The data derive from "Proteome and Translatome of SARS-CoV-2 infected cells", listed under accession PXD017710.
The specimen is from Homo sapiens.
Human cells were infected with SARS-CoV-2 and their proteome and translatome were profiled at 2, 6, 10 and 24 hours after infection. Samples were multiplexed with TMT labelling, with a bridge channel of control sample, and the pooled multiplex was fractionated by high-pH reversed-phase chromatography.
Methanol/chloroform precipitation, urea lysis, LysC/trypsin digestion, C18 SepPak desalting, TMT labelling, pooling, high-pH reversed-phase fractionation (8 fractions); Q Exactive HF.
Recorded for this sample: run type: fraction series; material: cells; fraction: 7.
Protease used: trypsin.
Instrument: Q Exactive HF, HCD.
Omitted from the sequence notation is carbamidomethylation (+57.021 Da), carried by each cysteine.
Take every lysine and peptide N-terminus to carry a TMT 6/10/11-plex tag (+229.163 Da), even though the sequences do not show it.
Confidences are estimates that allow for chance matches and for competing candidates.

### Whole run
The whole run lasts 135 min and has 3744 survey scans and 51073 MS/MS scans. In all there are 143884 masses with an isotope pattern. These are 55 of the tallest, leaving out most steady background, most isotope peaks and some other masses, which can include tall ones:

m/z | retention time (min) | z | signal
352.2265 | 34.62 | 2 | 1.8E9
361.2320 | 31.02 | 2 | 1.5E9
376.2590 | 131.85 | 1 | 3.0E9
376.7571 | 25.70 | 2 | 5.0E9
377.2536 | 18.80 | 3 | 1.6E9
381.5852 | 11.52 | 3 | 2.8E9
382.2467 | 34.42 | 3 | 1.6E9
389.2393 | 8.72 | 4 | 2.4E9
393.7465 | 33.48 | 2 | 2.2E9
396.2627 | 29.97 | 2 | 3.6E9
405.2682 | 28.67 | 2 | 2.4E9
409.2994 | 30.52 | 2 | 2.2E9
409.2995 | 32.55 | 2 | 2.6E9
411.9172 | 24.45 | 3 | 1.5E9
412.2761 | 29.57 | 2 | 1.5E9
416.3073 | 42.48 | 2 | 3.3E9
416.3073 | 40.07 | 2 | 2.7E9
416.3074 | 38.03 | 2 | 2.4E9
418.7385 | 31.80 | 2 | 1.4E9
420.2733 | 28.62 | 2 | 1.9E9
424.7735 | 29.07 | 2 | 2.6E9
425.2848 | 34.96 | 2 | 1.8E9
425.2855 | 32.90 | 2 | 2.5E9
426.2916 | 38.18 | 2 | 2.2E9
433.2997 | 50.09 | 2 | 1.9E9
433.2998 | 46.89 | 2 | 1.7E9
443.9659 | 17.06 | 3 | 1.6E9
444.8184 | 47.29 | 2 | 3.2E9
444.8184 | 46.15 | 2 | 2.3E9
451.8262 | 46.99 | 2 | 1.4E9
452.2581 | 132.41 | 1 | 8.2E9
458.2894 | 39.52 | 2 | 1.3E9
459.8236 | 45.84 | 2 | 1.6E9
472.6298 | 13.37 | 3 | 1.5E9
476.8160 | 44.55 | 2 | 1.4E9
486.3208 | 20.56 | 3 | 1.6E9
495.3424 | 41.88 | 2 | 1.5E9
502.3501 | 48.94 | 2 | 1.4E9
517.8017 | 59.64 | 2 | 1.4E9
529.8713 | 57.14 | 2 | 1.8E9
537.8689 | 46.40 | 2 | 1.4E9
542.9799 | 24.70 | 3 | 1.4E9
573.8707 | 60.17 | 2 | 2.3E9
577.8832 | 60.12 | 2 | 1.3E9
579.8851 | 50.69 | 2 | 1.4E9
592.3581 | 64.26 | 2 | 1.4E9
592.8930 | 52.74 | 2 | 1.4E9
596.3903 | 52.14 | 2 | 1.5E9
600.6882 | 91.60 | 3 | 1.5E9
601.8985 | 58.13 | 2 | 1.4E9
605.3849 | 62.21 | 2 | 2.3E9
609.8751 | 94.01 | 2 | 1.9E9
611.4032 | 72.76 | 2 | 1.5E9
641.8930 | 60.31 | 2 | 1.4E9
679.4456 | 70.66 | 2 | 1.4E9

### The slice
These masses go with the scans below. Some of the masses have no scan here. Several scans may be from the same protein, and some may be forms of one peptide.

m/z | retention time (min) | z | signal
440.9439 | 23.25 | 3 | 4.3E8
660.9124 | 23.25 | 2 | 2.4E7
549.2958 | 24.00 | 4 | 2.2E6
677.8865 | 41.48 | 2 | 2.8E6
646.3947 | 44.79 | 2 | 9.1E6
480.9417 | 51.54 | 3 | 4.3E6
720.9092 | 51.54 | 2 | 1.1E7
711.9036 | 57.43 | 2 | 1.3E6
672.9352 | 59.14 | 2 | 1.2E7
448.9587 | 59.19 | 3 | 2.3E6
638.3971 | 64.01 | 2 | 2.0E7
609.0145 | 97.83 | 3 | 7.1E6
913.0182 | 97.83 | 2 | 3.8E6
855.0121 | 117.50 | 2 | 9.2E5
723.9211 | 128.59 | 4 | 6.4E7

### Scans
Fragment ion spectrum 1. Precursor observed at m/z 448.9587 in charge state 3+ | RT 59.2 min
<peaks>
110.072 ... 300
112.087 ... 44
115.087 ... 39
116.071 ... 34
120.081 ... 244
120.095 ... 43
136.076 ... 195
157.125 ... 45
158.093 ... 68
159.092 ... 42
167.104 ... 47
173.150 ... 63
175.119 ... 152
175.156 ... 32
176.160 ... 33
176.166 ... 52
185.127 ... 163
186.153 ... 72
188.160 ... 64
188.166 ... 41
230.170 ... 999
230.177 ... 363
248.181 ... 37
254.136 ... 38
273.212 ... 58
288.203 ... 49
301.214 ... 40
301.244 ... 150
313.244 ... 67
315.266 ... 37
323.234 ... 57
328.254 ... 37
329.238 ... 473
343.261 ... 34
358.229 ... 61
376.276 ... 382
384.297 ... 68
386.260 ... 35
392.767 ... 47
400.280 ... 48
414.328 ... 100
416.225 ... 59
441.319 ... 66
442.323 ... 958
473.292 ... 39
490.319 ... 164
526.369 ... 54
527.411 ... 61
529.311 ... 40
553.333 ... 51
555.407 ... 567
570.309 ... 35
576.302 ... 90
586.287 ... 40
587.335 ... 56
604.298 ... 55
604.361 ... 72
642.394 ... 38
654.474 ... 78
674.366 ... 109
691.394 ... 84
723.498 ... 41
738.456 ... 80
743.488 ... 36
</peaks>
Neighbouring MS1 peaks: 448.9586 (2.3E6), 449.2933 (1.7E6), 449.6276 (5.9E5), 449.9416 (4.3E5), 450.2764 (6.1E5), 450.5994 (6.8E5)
ID: VLIVSNNK - 0.99
Source protein: Leucine-rich repeat and calponin homology domain-containing protein 4 (LRCH4, O75427)
Fragment matches: 376.276 y1, 490.319 y2, 604.361 y3, 691.394 y4, 329.238 b1, 442.323 b2, 555.407 b3, 654.474 b4, 473.292 y2-NH3, 587.335 y3-NH3, 674.366 y4-NH3, 723.498 b5-H2O, 301.244 a1, 414.328 a2, 527.411 a3, 230.170 intact tag

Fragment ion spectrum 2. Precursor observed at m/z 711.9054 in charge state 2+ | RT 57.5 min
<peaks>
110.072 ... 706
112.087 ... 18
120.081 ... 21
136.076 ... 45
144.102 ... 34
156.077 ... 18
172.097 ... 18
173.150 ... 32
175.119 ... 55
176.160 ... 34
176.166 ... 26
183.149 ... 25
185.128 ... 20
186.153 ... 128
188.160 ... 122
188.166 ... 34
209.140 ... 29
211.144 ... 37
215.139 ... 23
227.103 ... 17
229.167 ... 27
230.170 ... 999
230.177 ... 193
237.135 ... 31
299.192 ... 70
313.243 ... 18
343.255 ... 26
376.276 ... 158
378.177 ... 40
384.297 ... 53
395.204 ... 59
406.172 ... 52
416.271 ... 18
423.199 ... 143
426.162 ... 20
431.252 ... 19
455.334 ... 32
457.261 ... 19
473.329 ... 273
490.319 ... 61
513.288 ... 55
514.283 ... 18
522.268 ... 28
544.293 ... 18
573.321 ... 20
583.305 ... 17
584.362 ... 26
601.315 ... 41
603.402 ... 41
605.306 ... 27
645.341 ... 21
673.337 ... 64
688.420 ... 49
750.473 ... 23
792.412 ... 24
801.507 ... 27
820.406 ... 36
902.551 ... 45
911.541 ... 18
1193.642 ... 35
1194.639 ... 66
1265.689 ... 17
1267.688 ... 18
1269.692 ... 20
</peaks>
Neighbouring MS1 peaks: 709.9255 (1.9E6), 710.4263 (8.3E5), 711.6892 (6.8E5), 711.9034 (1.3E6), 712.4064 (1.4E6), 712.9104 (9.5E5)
ID: S(-18.01)GTSEFLNK - 0.35
Source protein: Endoplasmin (HSP90B1, P14625), if the peptide is right
Fragment matches: 376.276 y1, 490.319 y2, 603.402 y3, 750.473 y4, 299.192 b1, 457.261 b3, 544.293 b4, 673.337 b5, 820.406 b6, 431.252 y5-H2O++, 645.341 a5, 792.412 a6, 120.081 imm. F, 230.170 intact tag

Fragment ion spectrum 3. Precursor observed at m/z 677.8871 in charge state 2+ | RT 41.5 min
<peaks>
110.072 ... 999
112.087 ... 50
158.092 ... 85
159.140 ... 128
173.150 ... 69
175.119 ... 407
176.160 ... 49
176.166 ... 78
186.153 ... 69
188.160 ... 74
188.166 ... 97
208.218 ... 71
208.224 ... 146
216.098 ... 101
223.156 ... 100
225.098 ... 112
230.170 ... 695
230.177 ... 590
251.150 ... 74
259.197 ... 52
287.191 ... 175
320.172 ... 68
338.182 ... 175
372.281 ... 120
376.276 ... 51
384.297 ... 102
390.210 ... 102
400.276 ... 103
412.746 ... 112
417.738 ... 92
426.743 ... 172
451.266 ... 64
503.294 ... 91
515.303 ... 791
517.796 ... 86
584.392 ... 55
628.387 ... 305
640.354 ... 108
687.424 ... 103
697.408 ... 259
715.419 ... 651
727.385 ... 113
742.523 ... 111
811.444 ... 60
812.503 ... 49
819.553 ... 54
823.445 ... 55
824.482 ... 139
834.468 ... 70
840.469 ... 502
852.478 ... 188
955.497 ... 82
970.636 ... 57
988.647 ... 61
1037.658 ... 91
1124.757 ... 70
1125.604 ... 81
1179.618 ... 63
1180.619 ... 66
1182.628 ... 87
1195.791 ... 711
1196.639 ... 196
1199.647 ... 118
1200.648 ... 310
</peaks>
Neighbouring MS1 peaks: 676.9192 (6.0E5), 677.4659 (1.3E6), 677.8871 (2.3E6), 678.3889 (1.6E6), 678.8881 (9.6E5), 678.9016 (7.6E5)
ID: GLDISHISQR - 0.99
Source protein: Nuclear pore complex protein Nup93 (NUP93, Q8N1F7)
Fragment matches: 175.119 y1, 390.210 y3, 503.294 y4, 640.354 y5, 727.385 y6, 840.469 y7, 955.497 y8, 287.191 b1, 400.276 b2, 515.303 b3, 628.387 b4, 715.419 b5, 852.478 b6, 426.743 b6++, 158.092 y1-NH3, 823.445 y7-NH3, 697.408 b5-H2O, 834.468 b6-H2O, 417.738 b6-H2O++, 517.796 b8-H2O++, 259.197 a1, 372.281 a2, 687.424 a5, 824.482 a6, 216.098 internal-SQ, 223.156 internal-HI-CO, 225.098 internal-SH, 251.150 internal-HI, 320.172 internal-ISH-H2O, 338.182 internal-ISH, 451.266 internal-ISHI, 110.072 imm. H, 112.087 imm. R-NH3, 230.170 intact tag

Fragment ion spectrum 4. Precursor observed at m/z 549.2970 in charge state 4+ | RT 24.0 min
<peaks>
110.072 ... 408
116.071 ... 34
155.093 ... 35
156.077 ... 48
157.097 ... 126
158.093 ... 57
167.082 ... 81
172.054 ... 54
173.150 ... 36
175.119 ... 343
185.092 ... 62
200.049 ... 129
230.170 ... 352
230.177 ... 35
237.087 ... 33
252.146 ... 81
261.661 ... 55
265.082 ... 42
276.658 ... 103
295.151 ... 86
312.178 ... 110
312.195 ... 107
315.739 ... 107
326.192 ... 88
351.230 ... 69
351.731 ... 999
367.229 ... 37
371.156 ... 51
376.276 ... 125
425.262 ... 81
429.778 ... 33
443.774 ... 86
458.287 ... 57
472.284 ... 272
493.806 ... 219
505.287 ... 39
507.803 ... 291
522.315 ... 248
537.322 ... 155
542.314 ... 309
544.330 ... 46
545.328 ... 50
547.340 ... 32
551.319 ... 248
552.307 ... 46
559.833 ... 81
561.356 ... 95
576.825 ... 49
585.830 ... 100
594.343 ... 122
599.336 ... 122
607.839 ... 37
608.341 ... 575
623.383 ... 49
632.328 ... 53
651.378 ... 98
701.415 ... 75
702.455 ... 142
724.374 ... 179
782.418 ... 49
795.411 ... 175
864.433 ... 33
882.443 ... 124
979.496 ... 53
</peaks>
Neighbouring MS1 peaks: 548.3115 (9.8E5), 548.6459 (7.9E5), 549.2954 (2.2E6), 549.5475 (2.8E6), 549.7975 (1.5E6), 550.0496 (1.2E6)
ID: KDPSGASNPSADSPLHR - 0.99
Source protein: Hepatocyte nuclear factor 3-alpha (FOXA1, P55317)
Fragment matches: 175.119 y1, 312.178 y2, 425.262 y3, 522.315 y4, 261.661 y4++, 724.374 y6, 795.411 y7, 882.443 y8, 979.496 y9, 702.455 b2, 351.731 b2++, 443.774 b4++, 472.284 b5++, 507.803 b6++, 551.319 b7++, 608.341 b8++, 158.093 y1-NH3, 295.151 y2-NH3, 505.287 y4-NH3, 864.433 y8-H2O, 542.314 b7-H2O++, 599.336 b8-H2O++, 157.097 internal-PS-CO, 167.082 internal-PS-H2O, 185.092 internal-PS, 371.156 internal-PSAD, 110.072 imm. H, 230.170 intact tag

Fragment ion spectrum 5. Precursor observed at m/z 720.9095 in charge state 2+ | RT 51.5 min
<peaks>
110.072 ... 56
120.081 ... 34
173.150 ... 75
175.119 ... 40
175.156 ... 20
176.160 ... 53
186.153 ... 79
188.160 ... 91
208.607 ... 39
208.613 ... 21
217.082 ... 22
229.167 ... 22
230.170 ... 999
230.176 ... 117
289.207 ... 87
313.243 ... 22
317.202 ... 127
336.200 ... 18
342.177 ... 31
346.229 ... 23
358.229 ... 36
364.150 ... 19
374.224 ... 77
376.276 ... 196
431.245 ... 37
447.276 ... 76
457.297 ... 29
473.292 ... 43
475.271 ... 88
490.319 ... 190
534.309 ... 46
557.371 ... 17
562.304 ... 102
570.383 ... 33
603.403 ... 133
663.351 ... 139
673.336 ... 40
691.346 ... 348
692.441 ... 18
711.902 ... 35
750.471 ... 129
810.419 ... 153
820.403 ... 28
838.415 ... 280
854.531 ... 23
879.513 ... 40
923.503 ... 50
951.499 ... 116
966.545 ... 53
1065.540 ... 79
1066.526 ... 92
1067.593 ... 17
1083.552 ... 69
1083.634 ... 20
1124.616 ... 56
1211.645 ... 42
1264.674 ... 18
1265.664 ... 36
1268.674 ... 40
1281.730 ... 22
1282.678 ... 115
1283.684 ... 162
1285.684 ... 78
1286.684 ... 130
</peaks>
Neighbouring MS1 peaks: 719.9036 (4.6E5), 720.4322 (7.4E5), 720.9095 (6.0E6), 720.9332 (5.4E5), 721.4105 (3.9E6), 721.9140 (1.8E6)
ID: SGTSEFLNK - 0.99
Source protein: Endoplasmin (HSP90B1, P14625)
Fragment matches: 376.276 y1, 490.319 y2, 603.403 y3, 750.471 y4, 879.513 y5, 966.545 y6, 1067.593 y7, 1124.616 y8, 317.202 b1, 374.224 b2, 475.271 b3, 562.304 b4, 691.346 b5, 838.415 b6, 951.499 b7, 1065.540 b8, 473.292 y2-NH3, 673.336 b5-H2O, 820.403 b6-H2O, 289.207 a1, 346.229 a2, 447.276 a3, 534.309 a4, 663.351 a5, 810.419 a6, 923.503 a7, 711.902 precursor-H2O++, 217.082 internal-SE, 364.150 internal-SEF, 120.081 imm. F, 230.170 intact tag

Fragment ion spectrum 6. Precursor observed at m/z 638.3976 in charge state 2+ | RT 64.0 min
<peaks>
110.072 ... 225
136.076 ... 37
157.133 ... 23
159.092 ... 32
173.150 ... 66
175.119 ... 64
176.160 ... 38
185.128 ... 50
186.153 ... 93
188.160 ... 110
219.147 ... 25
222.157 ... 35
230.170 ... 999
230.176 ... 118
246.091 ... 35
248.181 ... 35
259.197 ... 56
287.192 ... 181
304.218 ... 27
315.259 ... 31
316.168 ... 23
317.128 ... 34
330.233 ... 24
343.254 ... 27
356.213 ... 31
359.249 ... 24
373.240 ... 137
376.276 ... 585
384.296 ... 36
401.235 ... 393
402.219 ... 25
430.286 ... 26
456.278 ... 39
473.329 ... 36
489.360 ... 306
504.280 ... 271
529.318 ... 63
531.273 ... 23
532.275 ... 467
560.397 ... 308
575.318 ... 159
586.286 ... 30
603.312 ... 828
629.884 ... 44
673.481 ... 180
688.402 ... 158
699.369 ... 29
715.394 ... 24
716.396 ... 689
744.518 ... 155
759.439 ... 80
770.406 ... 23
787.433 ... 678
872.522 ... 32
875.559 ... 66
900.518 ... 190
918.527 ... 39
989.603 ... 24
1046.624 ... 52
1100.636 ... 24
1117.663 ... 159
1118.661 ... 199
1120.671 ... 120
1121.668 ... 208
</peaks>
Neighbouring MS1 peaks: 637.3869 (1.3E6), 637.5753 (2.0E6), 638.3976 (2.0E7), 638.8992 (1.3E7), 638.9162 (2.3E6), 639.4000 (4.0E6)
ID: GNMALAIK - 0.99
Source protein: Hydroxysteroid dehydrogenase-like protein 2 (HSDL2, Q6YN16)
Fragment matches: 376.276 y1, 489.360 y2, 560.397 y3, 673.481 y4, 744.518 y5, 875.559 y6, 989.603 y7, 287.192 b1, 401.235 b2, 532.275 b3, 603.312 b4, 716.396 b5, 787.433 b6, 900.518 b7, 359.249 y1-NH3, 586.286 b4-NH3, 699.369 b5-NH3, 770.406 b6-NH3, 259.197 a1, 373.240 a2, 504.280 a3, 575.318 a4, 688.402 a5, 759.439 a6, 872.522 a7, 629.884 precursor-NH3++, 157.133 internal-AL-CO, 185.128 internal-AL, 246.091 internal-NM, 316.168 internal-MAL, 317.128 internal-NMA, 230.170 intact tag

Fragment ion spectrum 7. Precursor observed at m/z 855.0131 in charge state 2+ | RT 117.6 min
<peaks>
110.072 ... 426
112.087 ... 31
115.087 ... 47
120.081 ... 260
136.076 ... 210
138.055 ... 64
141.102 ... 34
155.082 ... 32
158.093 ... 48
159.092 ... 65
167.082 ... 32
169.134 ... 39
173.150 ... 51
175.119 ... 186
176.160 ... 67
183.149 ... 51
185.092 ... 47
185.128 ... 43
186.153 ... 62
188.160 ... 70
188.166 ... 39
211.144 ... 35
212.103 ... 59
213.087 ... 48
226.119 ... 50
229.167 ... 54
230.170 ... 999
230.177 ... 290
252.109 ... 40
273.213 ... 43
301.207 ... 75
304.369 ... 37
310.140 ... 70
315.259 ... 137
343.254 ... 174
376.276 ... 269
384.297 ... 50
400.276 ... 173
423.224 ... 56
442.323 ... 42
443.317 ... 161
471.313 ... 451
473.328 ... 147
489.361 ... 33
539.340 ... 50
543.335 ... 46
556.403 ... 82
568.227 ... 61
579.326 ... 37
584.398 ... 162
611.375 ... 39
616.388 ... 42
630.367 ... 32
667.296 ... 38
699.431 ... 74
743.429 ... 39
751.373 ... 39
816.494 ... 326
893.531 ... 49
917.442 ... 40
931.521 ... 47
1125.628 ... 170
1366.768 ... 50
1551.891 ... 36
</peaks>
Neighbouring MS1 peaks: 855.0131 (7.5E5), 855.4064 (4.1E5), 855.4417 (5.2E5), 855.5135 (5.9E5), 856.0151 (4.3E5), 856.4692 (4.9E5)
ID: LGALPPDIGTLGSLR - 0.99
Source protein: Leucine-rich repeat and calponin homology domain-containing protein 4 (LRCH4, O75427)
Fragment matches: 175.119 y1, 816.494 y8, 931.521 y9, 1125.628 y11, 1366.768 y14, 343.254 b1, 400.276 b2, 471.313 b3, 584.398 b4, 893.531 b7, 158.093 y1-NH3, 315.259 a1, 443.317 a3, 556.403 a4, 310.140 internal-PPD, 423.224 internal-LPPD, 112.087 imm. R-NH3, 230.170 intact tag

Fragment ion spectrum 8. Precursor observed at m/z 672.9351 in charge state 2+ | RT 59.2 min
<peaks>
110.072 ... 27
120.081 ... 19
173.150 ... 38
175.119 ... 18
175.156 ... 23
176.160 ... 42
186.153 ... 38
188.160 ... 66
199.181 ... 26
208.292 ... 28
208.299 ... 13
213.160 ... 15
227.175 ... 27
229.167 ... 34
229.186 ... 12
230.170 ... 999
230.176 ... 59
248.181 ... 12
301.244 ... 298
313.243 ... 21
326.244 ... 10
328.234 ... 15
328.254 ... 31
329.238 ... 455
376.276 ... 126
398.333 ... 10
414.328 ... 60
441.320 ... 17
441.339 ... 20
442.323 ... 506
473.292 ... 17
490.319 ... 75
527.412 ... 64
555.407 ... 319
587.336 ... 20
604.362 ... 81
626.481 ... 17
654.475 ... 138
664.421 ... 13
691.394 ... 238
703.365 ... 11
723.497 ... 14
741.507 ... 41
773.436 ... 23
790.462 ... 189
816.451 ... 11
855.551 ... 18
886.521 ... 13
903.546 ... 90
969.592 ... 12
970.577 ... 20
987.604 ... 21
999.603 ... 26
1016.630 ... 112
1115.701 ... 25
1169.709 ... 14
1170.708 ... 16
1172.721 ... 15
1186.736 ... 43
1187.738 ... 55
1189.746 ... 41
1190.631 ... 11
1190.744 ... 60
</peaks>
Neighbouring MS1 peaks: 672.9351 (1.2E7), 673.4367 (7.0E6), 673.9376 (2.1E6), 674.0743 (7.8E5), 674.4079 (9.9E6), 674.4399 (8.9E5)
The same neutral mass as scan 1, at another charge and at about the same time. Recurring here: scan 1's b1, b2, b3, b4, y1, y2, y3 and y4.
ID: VLIVSNNK - 0.99
Source protein: Leucine-rich repeat and calponin homology domain-containing protein 4 (LRCH4, O75427)
Fragment matches: 376.276 y1, 490.319 y2, 604.362 y3, 691.394 y4, 790.462 y5, 903.546 y6, 1016.630 y7, 329.238 b1, 442.323 b2, 555.407 b3, 654.475 b4, 741.507 b5, 855.551 b6, 969.592 b7, 473.292 y2-NH3, 587.336 y3-NH3, 773.436 y5-NH3, 886.521 y6-NH3, 999.603 y7-NH3, 723.497 b5-H2O, 301.244 a1, 414.328 a2, 527.412 a3, 626.481 a4, 664.421 precursor-NH3++, 199.181 internal-LI-CO, 213.160 internal-IV, 227.175 internal-LI, 326.244 internal-LIV, 230.170 intact tag

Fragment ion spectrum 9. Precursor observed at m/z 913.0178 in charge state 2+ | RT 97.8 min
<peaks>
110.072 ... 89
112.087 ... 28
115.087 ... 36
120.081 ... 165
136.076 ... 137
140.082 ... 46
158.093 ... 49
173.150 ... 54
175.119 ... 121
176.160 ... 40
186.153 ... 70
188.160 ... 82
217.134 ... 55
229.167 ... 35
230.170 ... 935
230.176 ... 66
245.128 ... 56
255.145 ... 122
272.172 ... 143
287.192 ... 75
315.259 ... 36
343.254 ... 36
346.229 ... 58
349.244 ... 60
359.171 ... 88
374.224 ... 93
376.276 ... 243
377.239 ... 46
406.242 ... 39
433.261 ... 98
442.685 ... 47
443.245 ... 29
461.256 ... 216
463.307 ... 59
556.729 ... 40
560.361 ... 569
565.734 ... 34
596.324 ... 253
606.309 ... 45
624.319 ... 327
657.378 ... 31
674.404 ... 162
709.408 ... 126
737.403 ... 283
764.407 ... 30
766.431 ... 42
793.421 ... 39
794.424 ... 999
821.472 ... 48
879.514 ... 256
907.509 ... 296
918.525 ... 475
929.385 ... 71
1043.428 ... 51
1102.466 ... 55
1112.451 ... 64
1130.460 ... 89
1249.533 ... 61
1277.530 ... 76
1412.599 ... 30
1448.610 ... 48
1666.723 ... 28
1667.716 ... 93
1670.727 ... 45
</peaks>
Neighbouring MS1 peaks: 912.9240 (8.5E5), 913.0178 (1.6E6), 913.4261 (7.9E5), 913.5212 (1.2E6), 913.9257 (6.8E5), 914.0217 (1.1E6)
ID: GSSYLGIPFNPSK - 0.99
Source protein: Geranylgeranyl transferase type-1 subunit beta (PGGT1B, P53609)
Fragment matches: 376.276 y1, 463.307 y2, 560.361 y3, 674.404 y4, 821.472 y5, 918.525 y6, 287.192 b1, 374.224 b2, 461.256 b3, 624.319 b4, 737.403 b5, 794.424 b6, 907.509 b7, 657.378 y4-NH3, 443.245 b3-H2O, 606.309 b4-H2O, 346.229 a2, 433.261 a3, 596.324 a4, 709.408 a5, 766.431 a6, 879.514 a7, 217.134 internal-PF-CO, 245.128 internal-PF, 359.171 internal-PFN, 120.081 imm. F, 136.076 imm. Y, 230.170 intact tag

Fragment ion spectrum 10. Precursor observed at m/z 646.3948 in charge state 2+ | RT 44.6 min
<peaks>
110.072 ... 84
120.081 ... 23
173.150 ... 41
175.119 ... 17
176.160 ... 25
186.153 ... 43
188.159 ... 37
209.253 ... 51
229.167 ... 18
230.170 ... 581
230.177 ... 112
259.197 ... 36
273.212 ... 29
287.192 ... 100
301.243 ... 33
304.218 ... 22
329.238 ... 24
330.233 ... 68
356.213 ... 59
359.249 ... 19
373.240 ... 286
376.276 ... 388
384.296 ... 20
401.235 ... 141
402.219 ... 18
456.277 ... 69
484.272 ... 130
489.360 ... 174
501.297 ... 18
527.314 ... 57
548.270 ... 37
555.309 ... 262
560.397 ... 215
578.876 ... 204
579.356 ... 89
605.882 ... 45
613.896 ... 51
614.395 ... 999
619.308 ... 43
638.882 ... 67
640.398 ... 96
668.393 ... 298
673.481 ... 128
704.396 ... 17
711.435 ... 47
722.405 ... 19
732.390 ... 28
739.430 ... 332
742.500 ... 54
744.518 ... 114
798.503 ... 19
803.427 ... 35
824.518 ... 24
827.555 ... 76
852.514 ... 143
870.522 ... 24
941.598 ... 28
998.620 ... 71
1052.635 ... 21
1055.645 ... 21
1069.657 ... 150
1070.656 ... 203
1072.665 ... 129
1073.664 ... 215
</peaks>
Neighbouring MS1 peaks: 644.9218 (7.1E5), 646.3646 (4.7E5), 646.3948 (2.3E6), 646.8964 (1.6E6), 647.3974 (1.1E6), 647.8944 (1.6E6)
Against scan 6, the neutral mass is about 15.99 Da heavier. The peaks in common include scan 6's b1, b2, y1, y2, y3, y4 and y5. Shifted by that mass: that scan's b3 to 548.270, b4 to 619.308, b5 to 732.390, b6 to 803.427.
ID: GNM(+15.99)ALAIK - 0.99
Source protein: Hydroxysteroid dehydrogenase-like protein 2 (HSDL2, Q6YN16)
Fragment matches: 376.276 y1, 489.360 y2, 560.397 y3, 673.481 y4, 744.518 y5, 287.192 b1, 401.235 b2, 548.270 b3, 619.308 b4, 732.390 b5, 803.427 b6, 359.249 y1-NH3, 827.555 y6-CH4SO, 941.598 y7-CH4SO, 484.272 b3-CH4SO, 555.309 b4-CH4SO, 668.393 b5-CH4SO, 739.430 b6-CH4SO, 852.514 b7-CH4SO, 259.197 a1, 373.240 a2, 704.396 a5, 614.395 precursor-CH4SO++, 230.170 intact tag

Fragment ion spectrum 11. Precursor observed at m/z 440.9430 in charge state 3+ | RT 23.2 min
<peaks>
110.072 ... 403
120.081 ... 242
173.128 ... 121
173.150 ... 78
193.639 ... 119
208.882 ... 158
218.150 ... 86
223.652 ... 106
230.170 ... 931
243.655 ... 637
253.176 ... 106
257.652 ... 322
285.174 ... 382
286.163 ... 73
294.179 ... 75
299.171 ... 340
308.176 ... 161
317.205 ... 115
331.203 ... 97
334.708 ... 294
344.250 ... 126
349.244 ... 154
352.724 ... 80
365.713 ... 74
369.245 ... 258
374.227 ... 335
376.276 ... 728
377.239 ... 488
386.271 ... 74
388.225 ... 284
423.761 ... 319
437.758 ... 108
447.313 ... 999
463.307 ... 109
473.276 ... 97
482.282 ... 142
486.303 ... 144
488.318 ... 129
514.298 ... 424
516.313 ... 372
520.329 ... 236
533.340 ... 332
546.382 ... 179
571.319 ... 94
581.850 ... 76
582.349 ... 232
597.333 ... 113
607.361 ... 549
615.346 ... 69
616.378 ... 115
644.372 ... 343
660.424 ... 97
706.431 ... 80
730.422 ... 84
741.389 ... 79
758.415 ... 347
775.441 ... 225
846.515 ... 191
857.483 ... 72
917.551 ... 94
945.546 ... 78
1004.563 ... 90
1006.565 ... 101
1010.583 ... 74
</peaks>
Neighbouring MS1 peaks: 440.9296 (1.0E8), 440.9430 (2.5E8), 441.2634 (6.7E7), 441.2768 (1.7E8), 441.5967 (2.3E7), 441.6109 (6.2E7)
ID: RFQNVAK - 0.99
Source protein: Endoplasmin (HSP90B1, P14625) (or a close relative)
Fragment matches: 376.276 y1, 447.313 y2, 546.382 y3, 660.424 y4, 386.271 b1, 193.639 b1++, 533.340 b2, 331.203 b3++, 775.441 b4, 388.225 b4++, 437.758 b5++, 945.546 b6, 473.276 b6++, 516.313 b2-NH3, 644.372 b3-NH3, 758.415 b4-NH3, 857.483 b5-NH3, 917.551 a6, 120.081 imm. F, 230.170 intact tag
Probably mixed in: FHTVSGSK, 3+, precursor 440.93. Ions: 463.307 y2, 514.298 b2, 520.329 y3, 607.361 y4, 615.346 b3, 706.431 y5

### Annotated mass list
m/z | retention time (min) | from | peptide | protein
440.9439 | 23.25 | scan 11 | RFQNVAK | HSP90B1 (or a close relative)
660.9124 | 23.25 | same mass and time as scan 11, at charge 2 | RFQNVAK | HSP90B1 (or a close relative)
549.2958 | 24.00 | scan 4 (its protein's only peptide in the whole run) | KDPSGASNPSADSPLHR | FOXA1 (rests on one peptide)
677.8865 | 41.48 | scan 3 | GLDISHISQR | NUP93
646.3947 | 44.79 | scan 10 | GNM(+15.99)ALAIK | HSDL2
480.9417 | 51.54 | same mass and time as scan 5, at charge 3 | SGTSEFLNK | HSP90B1
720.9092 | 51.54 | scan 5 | SGTSEFLNK | HSP90B1
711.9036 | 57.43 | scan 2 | S(-18.01)GTSEFLNK (only a guess) | HSP90B1, if the peptide is right
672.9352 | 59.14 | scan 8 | VLIVSNNK | LRCH4
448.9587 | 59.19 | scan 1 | VLIVSNNK | LRCH4
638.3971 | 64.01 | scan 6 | GNMALAIK | HSDL2
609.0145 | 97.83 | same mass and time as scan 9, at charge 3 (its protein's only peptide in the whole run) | GSSYLGIPFNPSK | PGGT1B (rests on one peptide)
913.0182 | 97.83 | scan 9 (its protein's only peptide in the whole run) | GSSYLGIPFNPSK | PGGT1B (rests on one peptide)
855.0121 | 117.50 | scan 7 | LGALPPDIGTLGSLR | LRCH4
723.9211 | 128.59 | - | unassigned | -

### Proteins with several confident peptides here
- Scans 1, 7 and 8: 2 peptides of Leucine-rich repeat and calponin homology domain-containing protein 4 (LRCH4, O75427). These scans cover residues 140-162 of its 683 residues.
- Scans 5 and 11: 2 peptides of Endoplasmin (HSP90B1, P14625). These scans cover residues 169-177 and 587-593 of its 803 residues. 1 of the peptides could also come from a close relative. Scan 2 may belong here too.